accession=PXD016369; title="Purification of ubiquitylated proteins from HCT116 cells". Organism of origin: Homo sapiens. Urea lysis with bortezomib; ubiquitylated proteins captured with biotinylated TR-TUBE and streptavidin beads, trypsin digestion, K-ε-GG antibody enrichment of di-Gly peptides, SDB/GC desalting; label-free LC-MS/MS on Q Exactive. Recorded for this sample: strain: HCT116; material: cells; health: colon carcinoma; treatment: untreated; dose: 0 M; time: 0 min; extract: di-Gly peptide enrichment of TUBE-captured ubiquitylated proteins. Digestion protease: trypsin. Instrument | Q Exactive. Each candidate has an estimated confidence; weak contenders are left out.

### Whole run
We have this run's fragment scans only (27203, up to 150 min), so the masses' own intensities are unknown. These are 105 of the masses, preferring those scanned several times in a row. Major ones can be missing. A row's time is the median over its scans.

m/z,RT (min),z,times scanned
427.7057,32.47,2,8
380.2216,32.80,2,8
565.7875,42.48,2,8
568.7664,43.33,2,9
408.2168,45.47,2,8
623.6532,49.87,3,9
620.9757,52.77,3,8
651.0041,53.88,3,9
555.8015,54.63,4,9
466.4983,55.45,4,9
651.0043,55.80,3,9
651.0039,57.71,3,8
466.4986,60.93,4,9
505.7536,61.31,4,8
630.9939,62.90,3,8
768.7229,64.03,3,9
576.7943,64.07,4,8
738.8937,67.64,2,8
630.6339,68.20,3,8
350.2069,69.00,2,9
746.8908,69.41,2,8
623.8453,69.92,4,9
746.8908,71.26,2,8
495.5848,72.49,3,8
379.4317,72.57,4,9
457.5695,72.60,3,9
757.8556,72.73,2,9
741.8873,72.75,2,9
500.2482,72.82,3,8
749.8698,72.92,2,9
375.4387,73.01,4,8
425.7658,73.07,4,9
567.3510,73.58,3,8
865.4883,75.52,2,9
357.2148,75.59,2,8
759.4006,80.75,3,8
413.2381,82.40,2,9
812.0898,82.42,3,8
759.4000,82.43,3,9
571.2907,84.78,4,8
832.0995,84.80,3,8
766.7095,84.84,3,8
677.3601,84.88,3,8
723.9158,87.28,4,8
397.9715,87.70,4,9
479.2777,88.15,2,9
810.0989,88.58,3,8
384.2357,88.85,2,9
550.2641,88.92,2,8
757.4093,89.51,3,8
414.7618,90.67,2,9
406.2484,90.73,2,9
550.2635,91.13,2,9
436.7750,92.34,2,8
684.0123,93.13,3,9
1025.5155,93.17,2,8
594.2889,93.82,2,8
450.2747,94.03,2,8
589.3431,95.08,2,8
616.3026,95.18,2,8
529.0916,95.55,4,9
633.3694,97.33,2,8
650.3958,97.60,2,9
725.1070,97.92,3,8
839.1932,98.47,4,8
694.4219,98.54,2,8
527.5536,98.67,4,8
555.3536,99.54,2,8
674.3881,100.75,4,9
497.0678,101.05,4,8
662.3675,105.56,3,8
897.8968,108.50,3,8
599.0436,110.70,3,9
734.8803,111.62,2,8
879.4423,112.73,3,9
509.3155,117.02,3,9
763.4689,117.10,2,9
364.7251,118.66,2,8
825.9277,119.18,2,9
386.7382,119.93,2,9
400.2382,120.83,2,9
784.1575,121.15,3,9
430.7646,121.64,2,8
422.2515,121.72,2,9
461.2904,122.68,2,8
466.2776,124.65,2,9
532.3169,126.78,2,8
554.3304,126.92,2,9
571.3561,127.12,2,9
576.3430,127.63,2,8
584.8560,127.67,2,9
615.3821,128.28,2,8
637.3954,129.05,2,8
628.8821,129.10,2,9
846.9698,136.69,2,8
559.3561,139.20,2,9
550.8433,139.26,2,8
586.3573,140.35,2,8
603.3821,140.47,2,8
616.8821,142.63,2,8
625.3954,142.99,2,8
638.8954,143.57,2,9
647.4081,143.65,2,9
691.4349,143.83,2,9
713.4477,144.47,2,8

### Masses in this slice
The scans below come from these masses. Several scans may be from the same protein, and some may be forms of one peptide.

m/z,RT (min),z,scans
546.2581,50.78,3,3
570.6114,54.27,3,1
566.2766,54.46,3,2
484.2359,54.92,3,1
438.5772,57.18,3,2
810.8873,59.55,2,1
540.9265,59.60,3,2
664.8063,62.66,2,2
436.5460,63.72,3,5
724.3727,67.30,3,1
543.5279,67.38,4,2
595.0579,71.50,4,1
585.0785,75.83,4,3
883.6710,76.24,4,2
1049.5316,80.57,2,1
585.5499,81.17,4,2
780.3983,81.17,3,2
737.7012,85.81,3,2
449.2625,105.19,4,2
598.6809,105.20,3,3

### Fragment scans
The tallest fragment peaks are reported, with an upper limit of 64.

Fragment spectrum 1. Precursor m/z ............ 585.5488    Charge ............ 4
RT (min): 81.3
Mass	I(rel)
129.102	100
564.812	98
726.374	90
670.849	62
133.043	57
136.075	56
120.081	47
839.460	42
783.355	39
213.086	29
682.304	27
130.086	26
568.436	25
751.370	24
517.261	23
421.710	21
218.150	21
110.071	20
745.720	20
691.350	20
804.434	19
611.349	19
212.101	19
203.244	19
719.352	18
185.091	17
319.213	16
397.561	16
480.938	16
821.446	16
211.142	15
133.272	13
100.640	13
Plausible peptides:
1) KGQSPLDLC(cam)PDPNLC(cam)K(gg)ALAK: 90%
Protein: E3 ubiquitin-protein ligase MIB1 (MIB1, Q86YT6)
Peak labels: 129.102 y1-H2O, 130.086 y1-NH3, 133.043 immonium C(cam), 218.150 y2, 564.812 y9²⁺, 611.349 b6, 670.849 y11²⁺, 726.374 b7, 804.434 y6, 821.446 b8-H2O, 839.460 b8

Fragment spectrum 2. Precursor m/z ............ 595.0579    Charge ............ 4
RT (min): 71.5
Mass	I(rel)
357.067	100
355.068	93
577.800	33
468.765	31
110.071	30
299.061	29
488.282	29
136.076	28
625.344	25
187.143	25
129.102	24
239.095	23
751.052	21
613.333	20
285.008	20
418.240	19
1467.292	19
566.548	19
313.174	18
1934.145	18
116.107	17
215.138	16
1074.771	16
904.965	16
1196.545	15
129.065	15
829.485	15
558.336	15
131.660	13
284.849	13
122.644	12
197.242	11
Plausible peptides:
1) AGAK(gg)LDIQDKDGDTPLHEALR: 60%
2) AGAKLDIQDK(gg)DGDTPLHEALR: 25%
Protein: E3 ubiquitin-protein ligase MIB1 (MIB1, Q86YT6)
Peak labels for the first candidate: 110.071 immonium H, 129.065 b2, 313.174 y5²⁺, 418.240 y7²⁺, 468.765 y8²⁺, 488.282 y4, 577.800 b10²⁺, 625.344 y5

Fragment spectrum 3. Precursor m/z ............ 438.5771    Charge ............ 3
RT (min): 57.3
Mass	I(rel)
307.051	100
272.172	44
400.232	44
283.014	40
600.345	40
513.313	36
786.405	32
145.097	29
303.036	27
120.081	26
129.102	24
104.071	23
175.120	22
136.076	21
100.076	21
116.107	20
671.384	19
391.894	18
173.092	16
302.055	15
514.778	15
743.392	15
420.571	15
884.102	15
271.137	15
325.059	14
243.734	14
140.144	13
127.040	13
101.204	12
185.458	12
Plausible peptides:
1) ATIK(gg)DASLQPR: 99%
Protein: E3 ubiquitin-protein ligase RNF114 (RNF114, Q9Y508)
Peak labels: 145.097 a2, 173.092 b2, 175.120 y1, 272.172 y2, 400.232 y3, 513.313 y4, 514.778 y8²⁺, 600.345 y5, 671.384 y6, 786.405 y7

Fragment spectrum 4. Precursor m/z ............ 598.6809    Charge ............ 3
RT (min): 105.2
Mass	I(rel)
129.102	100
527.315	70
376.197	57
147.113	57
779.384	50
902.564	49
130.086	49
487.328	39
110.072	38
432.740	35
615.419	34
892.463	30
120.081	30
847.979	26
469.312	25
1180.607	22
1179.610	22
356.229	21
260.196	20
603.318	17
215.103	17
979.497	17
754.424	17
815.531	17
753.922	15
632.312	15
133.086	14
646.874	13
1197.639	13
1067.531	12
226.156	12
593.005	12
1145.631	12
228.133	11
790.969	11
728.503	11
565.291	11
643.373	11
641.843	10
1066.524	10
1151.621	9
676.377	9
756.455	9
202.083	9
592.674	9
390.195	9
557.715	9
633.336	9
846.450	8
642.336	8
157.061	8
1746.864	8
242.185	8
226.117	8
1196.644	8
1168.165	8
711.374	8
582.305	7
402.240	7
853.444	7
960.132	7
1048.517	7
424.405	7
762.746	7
Plausible peptides:
1) VDFRNFLSSLKGGLLK: 99%
Protein: UPF0711 protein C18orf21 (C18orf21, Q32NC0)
Peak labels: 120.081 immonium F, 129.102 y1-H2O, 130.086 y1-NH3, 147.113 y1, 215.103 b2, 228.133 int(GGL), 242.185 y2-H2O, 260.196 y2, 356.229 int(LKGG), 390.195 b6²⁺, 487.328 y5, 527.315 y14³⁺, 565.291 int(FRNF), 592.674 p-H2O³⁺, 593.005 p-NH3³⁺, 615.419 y6, 632.312 b5, 711.374 b13²⁺, 728.503 y7, 779.384 b6, 815.531 y8, 847.979 y15²⁺, 892.463 b7, 902.564 y9, 979.497 b8, 1048.517 b9-H2O, 1066.524 b9, 1067.531 b9+i, 1151.621 a10, 1179.610 b10, 1180.607 b10+i

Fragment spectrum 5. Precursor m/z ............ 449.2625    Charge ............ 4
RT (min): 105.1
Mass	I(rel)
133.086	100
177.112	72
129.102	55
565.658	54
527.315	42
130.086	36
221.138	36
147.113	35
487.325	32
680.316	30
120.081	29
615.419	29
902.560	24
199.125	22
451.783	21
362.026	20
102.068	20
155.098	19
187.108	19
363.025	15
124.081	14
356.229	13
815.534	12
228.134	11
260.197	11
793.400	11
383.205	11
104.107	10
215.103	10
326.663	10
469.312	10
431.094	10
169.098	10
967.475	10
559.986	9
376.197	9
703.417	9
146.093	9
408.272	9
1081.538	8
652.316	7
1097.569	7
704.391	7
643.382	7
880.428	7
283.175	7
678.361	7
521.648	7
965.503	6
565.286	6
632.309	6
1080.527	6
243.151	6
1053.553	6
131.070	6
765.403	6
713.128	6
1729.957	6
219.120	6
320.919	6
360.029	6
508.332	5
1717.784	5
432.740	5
Same neutral mass as scan 4, at another charge and at about the same time. Shared peaks include scan 4's b5, y1, y2, y5, y6, y8, y9 and y14³⁺.
Plausible peptides:
1) VDFRNFLSSLKGGLLK: 99%
Protein: UPF0711 protein C18orf21 (C18orf21, Q32NC0)
Peak labels: 120.081 immonium F, 129.102 y1-H2O, 130.086 y1-NH3, 147.113 y1, 187.108 a2, 215.103 b2, 228.134 int(GGL), 260.197 y2, 356.229 int(LKGG), 408.272 y8²⁺, 451.783 y9²⁺, 487.325 y5, 508.332 y10²⁺, 527.315 y14³⁺, 565.286 int(FRNF), 565.658 y15³⁺, 615.419 y6, 632.309 b5, 815.534 y8, 902.560 y9

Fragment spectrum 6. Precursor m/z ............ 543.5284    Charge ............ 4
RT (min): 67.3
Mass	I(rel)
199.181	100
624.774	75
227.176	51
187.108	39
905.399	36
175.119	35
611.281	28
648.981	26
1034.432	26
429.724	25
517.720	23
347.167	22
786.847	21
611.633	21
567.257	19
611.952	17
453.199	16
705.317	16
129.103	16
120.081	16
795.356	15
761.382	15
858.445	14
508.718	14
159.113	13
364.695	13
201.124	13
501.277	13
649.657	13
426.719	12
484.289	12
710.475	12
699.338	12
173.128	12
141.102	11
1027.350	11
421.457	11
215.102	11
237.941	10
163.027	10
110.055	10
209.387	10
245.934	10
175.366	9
Plausible peptides:
1) LLLK(gg)QNVDVEAEDKDGDR: 99%
Protein: E3 ubiquitin-protein ligase MIB1 (MIB1, Q86YT6)
Peak labels: 175.119 y1, 187.108 int(VD-CO), 199.181 a2, 215.102 int(VD), 227.176 b2, 347.167 y3, 453.199 y8²⁺, 484.289 int(LK(gg)Q), 508.718 y9-H2O²⁺, 517.720 y9²⁺, 567.257 y10²⁺, 611.281 y15³⁺, 624.774 y11²⁺, 648.981 y16³⁺, 705.317 y6, 786.847 y14-NH3²⁺, 795.356 y14²⁺, 905.399 y8, 1034.432 y9

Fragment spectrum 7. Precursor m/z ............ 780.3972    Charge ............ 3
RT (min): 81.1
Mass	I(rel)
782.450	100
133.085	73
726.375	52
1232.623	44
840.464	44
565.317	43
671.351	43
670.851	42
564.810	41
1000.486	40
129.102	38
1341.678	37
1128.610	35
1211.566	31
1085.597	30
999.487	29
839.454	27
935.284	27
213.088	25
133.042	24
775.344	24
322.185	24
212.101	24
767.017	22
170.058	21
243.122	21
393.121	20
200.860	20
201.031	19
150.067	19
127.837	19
Plausible peptides:
1) KGQSPLDLC(cam)PDPNLC(cam)K(gg)ALAK: 40%
2) KGQSPLDLC(cam)PDPNLC(cam)KALAK(gg): 15%
Protein: E3 ubiquitin-protein ligase MIB1 (MIB1, Q86YT6), if the peptide is right
Peak labels for the first candidate: 129.102 y1-H2O, 133.042 immonium C(cam), 564.810 y9²⁺, 565.317 y9²⁺+i, 670.851 y11²⁺, 671.351 y11²⁺+i, 726.375 b7, 839.454 b8, 999.487 b9, 1128.610 y9, 1211.566 b11

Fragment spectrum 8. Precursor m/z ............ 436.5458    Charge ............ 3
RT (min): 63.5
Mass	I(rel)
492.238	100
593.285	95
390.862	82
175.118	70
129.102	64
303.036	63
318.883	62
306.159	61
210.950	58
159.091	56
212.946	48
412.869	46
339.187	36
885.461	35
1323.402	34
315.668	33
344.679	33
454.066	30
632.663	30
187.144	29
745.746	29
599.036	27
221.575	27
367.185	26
Plausible peptides: unknown

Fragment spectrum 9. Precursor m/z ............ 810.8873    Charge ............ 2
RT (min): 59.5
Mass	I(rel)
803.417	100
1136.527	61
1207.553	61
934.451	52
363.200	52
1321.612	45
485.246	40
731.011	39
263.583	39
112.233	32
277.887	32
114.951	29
Plausible peptides:
1) GK(gg)NASDMPETITSR: 90%
Protein: Signal peptide peptidase (HM13, Q8TCT9)
Peak labels: 363.200 y3, 485.246 b4, 803.417 y7, 934.451 y8, 1136.527 y10, 1207.553 y11, 1321.612 y12

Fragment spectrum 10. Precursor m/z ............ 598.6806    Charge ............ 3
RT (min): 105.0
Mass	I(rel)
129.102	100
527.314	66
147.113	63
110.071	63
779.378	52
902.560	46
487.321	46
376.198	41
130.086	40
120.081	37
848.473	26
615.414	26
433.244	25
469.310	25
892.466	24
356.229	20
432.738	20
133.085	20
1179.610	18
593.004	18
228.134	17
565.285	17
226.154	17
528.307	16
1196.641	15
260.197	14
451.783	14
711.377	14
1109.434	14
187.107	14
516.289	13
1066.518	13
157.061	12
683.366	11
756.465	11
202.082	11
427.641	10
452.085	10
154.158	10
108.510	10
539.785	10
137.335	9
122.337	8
Same precursor as scan 4 and at about the same time. Shared peaks include scan 4's b10, b13²⁺, y1, y2, y5, y6, y9 and y14³⁺.
Plausible peptides:
1) VDFRNFLSSLKGGLLK: 99%
Protein: UPF0711 protein C18orf21 (C18orf21, Q32NC0)
Peak labels: 120.081 immonium F, 129.102 y1-H2O, 130.086 y1-NH3, 147.113 y1, 187.107 a2, 228.134 int(GGL), 260.197 y2, 356.229 int(LKGG), 451.783 y9²⁺, 487.321 y5, 527.314 y14³⁺, 565.285 int(FRNF), 593.004 p-NH3³⁺, 615.414 y6, 711.377 b13²⁺, 779.378 b6, 892.466 b7, 902.560 y9, 1066.518 b9, 1179.610 b10

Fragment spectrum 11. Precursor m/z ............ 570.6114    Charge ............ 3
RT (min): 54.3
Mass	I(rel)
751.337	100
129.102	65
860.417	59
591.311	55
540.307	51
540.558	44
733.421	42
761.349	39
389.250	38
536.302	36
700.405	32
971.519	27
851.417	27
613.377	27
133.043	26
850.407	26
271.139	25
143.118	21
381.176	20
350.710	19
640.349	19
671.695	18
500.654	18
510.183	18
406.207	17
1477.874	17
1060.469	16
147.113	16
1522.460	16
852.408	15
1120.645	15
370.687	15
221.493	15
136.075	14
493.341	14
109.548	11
Plausible peptides:
1) TKIEEC(cam)VVC(cam)SDK(gg)K: 99%
Protein: E3 ubiquitin-protein ligase MIB1 (MIB1, Q86YT6)
Peak labels: 129.102 y1-H2O, 133.043 immonium C(cam), 147.113 y1, 381.176 b6²⁺, 389.250 y2, 591.311 y4, 751.337 y5, 761.349 b6, 850.407 y6, 851.417 y6+i, 860.417 b7

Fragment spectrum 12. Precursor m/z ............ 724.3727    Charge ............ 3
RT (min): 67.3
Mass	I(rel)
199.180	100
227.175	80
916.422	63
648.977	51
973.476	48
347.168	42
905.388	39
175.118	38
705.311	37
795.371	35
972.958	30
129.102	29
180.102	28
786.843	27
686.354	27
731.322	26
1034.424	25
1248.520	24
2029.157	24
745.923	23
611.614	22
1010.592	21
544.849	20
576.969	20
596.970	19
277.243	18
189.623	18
The same neutral mass as scan 6, at another charge and at about the same time. The peaks in common include that scan's b2, y1, y3, y6, y8, y9 and y16³⁺.
Plausible peptides:
1) LLLK(gg)QNVDVEAEDKDGDR: 99%
Protein: E3 ubiquitin-protein ligase MIB1 (MIB1, Q86YT6)
Peak labels: 175.118 y1, 199.180 a2, 227.175 b2, 347.168 y3, 648.977 y16³⁺, 705.311 y6, 731.322 y13²⁺, 786.843 y14-NH3²⁺, 905.388 y8, 916.422 y15²⁺, 972.958 y16²⁺, 1034.424 y9, 1248.520 y11

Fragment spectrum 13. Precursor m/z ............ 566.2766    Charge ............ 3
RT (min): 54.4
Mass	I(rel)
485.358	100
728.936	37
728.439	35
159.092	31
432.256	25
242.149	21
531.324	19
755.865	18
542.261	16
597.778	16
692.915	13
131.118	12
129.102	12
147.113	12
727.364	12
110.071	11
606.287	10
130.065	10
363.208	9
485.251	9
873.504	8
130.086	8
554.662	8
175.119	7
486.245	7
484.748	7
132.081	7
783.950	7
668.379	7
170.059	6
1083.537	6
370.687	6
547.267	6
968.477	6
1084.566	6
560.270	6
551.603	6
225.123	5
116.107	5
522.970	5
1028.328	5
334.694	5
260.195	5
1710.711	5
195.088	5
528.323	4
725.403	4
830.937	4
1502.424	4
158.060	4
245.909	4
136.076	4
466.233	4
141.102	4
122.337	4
Plausible peptides:
1) WGK(gg)QDGGEGHVGTVR: 99%
Protein: E3 ubiquitin-protein ligase MIB1 (MIB1, Q86YT6)
Peak labels: 110.071 immonium H, 159.092 immonium W, 175.119 y1, 334.694 y6²⁺, 363.208 y7²⁺, 432.256 y4, 484.748 y10²⁺, 486.245 b3, 531.324 y5, 542.261 y11²⁺, 560.270 p-H2O³⁺, 597.778 y12-NH3²⁺, 606.287 y12²⁺, 668.379 y6, 725.403 y7, 727.364 y13²⁺, 755.865 y14²⁺, 968.477 y10

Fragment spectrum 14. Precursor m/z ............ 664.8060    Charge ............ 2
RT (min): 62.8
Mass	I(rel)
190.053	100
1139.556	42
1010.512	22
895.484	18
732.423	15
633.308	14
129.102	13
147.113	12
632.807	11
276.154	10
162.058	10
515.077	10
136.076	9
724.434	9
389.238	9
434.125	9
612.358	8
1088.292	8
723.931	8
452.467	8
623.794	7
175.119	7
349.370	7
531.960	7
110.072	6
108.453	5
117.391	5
Plausible peptides:
1) (ac)-M(ox)EDYTK(gg)IEK: 99%
Protein: Cyclin-dependent kinase 1 (CDK1, P06493)
Peak labels: 129.102 y1-H2O, 136.076 immonium Y, 147.113 y1, 162.058 a1, 190.053 b1, 276.154 y2, 389.238 y3, 434.125 b3, 632.807 p-CH4SO²⁺, 633.308 p-CH4SO²⁺+i, 732.423 y5, 895.484 y6, 1010.512 y7, 1139.556 y8

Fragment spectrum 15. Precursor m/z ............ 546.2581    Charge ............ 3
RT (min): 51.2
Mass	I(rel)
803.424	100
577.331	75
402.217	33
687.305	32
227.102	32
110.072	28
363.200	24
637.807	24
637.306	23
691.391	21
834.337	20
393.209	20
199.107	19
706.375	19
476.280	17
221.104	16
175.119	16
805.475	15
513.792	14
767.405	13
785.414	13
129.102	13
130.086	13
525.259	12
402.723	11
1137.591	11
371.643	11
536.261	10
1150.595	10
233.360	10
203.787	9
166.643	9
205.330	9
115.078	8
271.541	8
Plausible peptides:
1) GK(gg)NASDM(ox)PETITSR: 99%
Protein: Signal peptide peptidase (HM13, Q8TCT9)
Peak labels: 175.119 y1, 199.107 int(PE-CO), 227.102 int(PE), 363.200 y3, 393.209 y7-H2O²⁺, 402.217 y7²⁺, 476.280 y4, 577.331 y5, 687.305 b6, 706.375 y6, 785.414 y7-H2O, 803.424 y7, 834.337 b7

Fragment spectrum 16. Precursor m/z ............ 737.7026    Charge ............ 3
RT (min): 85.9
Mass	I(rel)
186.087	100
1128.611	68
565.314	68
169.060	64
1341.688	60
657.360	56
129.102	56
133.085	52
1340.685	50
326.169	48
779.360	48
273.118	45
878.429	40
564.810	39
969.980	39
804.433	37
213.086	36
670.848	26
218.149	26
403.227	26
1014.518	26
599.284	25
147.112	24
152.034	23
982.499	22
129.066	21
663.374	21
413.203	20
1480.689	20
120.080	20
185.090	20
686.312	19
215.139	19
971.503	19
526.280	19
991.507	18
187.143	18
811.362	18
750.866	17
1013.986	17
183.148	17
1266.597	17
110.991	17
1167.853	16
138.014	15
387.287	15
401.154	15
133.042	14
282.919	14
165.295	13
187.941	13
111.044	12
Relative to scan 1, this peptide measures about 128.08 Da lighter. The peaks in common include that scan's y2, y6, y9²⁺ and y11²⁺.
Plausible peptides:
1) GQSPLDLC(cam)PDPNLC(cam)K(gg)ALAK: 90%
Protein: E3 ubiquitin-protein ligase MIB1 (MIB1, Q86YT6)
Peak labels: 129.102 y1-H2O, 133.042 immonium C(cam), 147.112 y1, 169.060 b2-NH3, 186.087 b2, 218.149 y2, 273.118 b3, 326.169 int(PLD), 413.203 int(SPLD), 564.810 y9²⁺, 599.284 int(PLDLC(cam)), 670.848 y11²⁺, 750.866 y12²⁺, 804.433 y6, 969.980 y16²⁺, 1128.611 y9, 1340.685 y11, 1341.688 y11+i

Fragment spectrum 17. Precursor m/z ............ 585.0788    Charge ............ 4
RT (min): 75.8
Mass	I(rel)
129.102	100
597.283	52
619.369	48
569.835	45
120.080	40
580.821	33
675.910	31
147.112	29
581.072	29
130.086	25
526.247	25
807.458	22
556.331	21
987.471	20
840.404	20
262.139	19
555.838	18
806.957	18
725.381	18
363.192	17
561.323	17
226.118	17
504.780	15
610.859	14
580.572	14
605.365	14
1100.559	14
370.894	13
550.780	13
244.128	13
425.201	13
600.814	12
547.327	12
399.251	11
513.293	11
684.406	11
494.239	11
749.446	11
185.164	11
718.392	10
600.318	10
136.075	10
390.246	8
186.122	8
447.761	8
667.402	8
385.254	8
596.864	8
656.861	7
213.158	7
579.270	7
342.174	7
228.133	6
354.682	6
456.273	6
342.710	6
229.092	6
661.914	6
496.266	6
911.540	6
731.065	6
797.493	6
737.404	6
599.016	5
Plausible peptides:
1) (ac)-K(gg)RLVC(cam)VLLVC(cam)SSAVAQLHK: 60%
Protein: Cathepsin S (CTSS, P25774), if the peptide is right
Peak labels: 129.102 y1-H2O, 130.086 y1-NH3, 147.112 y1, 447.761 b6-H2O²⁺, 504.780 b7-NH3²⁺, 513.293 b7²⁺, 550.780 y10²⁺, 561.323 b8-NH3²⁺, 569.835 b8²⁺, 580.572 p-H2O⁴⁺, 580.821 p-NH3⁴⁺, 581.072 p-NH3⁴⁺+i, 600.318 y11²⁺, 600.814 y11²⁺+i, 610.859 b9-NH3²⁺, 619.369 b9²⁺, 656.861 y12²⁺, 731.065 b18³⁺, 1100.559 y10

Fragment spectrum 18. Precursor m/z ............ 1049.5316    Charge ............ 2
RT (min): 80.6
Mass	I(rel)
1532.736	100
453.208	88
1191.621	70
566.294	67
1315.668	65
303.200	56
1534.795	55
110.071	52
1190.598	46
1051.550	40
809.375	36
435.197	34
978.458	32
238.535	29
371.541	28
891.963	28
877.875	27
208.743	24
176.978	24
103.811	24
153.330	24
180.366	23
Plausible peptides:
1) DLSHIGDAVVISC(cam)AK(gg)DGVK: 85%
Protein: Proliferating cell nuclear antigen (PCNA, P12004)
Peak labels: 110.071 immonium H, 303.200 y3, 435.197 b4-H2O, 453.208 b4, 566.294 b5, 809.375 b8, 891.963 y16²⁺, 978.458 y8, 1190.598 y10

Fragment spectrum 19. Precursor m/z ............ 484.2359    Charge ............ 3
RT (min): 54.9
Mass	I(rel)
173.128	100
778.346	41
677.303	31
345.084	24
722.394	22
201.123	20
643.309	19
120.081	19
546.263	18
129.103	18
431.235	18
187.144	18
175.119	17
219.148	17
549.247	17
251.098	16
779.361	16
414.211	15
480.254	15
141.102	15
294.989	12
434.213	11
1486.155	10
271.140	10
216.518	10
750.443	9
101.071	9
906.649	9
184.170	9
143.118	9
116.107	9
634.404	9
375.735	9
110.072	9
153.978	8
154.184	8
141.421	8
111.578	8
Plausible peptides:
1) SLETK(gg)TGADVC(cam)R: 99%
Protein: Condensin-2 complex subunit G2 (NCAPG2, Q86XI2)
Peak labels: 173.128 a2, 175.119 y1, 201.123 b2, 434.213 y3, 549.247 y4, 677.303 y6, 778.346 y7

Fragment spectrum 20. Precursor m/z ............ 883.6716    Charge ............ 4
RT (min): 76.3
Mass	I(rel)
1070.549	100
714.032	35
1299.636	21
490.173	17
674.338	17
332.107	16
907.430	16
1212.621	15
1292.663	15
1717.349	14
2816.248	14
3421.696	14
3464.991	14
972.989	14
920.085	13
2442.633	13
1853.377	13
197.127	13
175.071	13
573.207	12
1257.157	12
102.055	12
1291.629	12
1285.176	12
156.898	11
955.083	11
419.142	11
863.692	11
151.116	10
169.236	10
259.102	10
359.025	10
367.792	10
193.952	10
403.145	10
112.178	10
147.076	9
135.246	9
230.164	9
Plausible peptides:
1) SSEDATDDISSGNIPVLQKDK(gg)DNTNVNADVQK: 30%
2) SSEDATDDISSGNIPVLQK(gg)DKDNTNVNADVQK: 25%
Protein: E3 ubiquitin-protein ligase MIB1 (MIB1, Q86YT6), if the peptide is right
Peak labels for the first candidate: 102.055 immonium E, 147.076 a2, 175.071 b2, 197.127 int(PV), 259.102 int(SGN), 332.107 int(SED), 403.145 int(SEDA), 419.142 b4, 490.173 b5, 573.207 b6-H2O, 674.338 y6, 714.032 y18³⁺, 907.430 y15-NH3²⁺, 1070.549 y18²⁺, 1212.621 y21²⁺, 1299.636 y23²⁺

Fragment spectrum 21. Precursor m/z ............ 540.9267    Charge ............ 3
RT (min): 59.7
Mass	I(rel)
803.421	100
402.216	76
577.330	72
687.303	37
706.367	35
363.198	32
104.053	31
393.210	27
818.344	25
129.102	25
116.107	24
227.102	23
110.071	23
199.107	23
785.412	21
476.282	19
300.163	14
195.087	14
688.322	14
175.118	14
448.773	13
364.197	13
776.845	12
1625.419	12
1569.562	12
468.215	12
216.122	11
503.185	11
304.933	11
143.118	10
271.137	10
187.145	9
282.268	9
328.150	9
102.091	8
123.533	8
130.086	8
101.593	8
Compared with scan 15, the neutral mass is about 15.99 Da lighter. The peaks in common include scan 15's b6, y1, y3, y4, y5, y6, y7 and y7²⁺. Moved by the same mass: scan 15's b7 to 818.344.
Plausible peptides:
1) GK(gg)NASDMPETITSR: 99%
Protein: Signal peptide peptidase (HM13, Q8TCT9)
Peak labels: 104.053 immonium M, 175.118 y1, 199.107 int(PE-CO), 227.102 int(PE), 300.163 b2, 328.150 int(PET), 363.198 y3, 393.210 y7-H2O²⁺, 402.216 y7²⁺, 468.215 b4-NH3, 476.282 y4, 577.330 y5, 687.303 b6, 706.367 y6, 785.412 y7-H2O, 803.421 y7, 818.344 b7

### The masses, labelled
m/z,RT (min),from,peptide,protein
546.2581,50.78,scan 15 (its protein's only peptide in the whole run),GK(gg)NASDM(ox)PETITSR,HM13 (rests on one peptide)
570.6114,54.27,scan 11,TKIEEC(cam)VVC(cam)SDK(gg)K,MIB1
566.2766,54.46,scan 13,WGK(gg)QDGGEGHVGTVR,MIB1
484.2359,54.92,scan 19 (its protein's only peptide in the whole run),SLETK(gg)TGADVC(cam)R,NCAPG2 (rests on one peptide)
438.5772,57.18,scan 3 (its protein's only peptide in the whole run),ATIK(gg)DASLQPR,RNF114 (rests on one peptide)
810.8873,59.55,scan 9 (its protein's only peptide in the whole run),GK(gg)NASDMPETITSR,HM13 (rests on one peptide)
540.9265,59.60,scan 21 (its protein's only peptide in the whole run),GK(gg)NASDMPETITSR,HM13 (rests on one peptide)
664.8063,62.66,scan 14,(ac)-M(ox)EDYTK(gg)IEK,CDK1
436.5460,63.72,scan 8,unlabelled,-
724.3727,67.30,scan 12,LLLK(gg)QNVDVEAEDKDGDR,MIB1
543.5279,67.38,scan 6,LLLK(gg)QNVDVEAEDKDGDR,MIB1
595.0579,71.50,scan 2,AGAK(gg)LDIQDKDGDTPLHEALR (site uncertain),MIB1
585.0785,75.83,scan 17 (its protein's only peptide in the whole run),(ac)-K(gg)RLVC(cam)VLLVC(cam)SSAVAQLHK (uncertain),"CTSS, if the peptide is right (rests on one peptide)"
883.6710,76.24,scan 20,SSEDATDDISSGNIPVLQKDK(gg)DNTNVNADVQK (only a guess),"MIB1, if the peptide is right"
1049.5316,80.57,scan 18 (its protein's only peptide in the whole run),DLSHIGDAVVISC(cam)AK(gg)DGVK,PCNA (rests on one peptide)
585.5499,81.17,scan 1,KGQSPLDLC(cam)PDPNLC(cam)K(gg)ALAK,MIB1
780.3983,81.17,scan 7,KGQSPLDLC(cam)PDPNLC(cam)K(gg)ALAK (only a guess),"MIB1, if the peptide is right"
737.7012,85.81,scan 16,GQSPLDLC(cam)PDPNLC(cam)K(gg)ALAK,MIB1
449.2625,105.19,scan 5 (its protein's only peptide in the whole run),VDFRNFLSSLKGGLLK,C18orf21 (rests on one peptide)
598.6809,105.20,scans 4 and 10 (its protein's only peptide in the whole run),VDFRNFLSSLKGGLLK,C18orf21 (rests on one peptide)

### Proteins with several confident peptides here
- Scans 1, 2, 6, 11, 12, 13 and 16: 6 peptides of E3 ubiquitin-protein ligase MIB1 (MIB1, Q86YT6). These scans cover residues 26-40, 482-499, 688-708, 772-791 and 861-873 of its 1006 residues. Scans 7 and 20 may belong here too.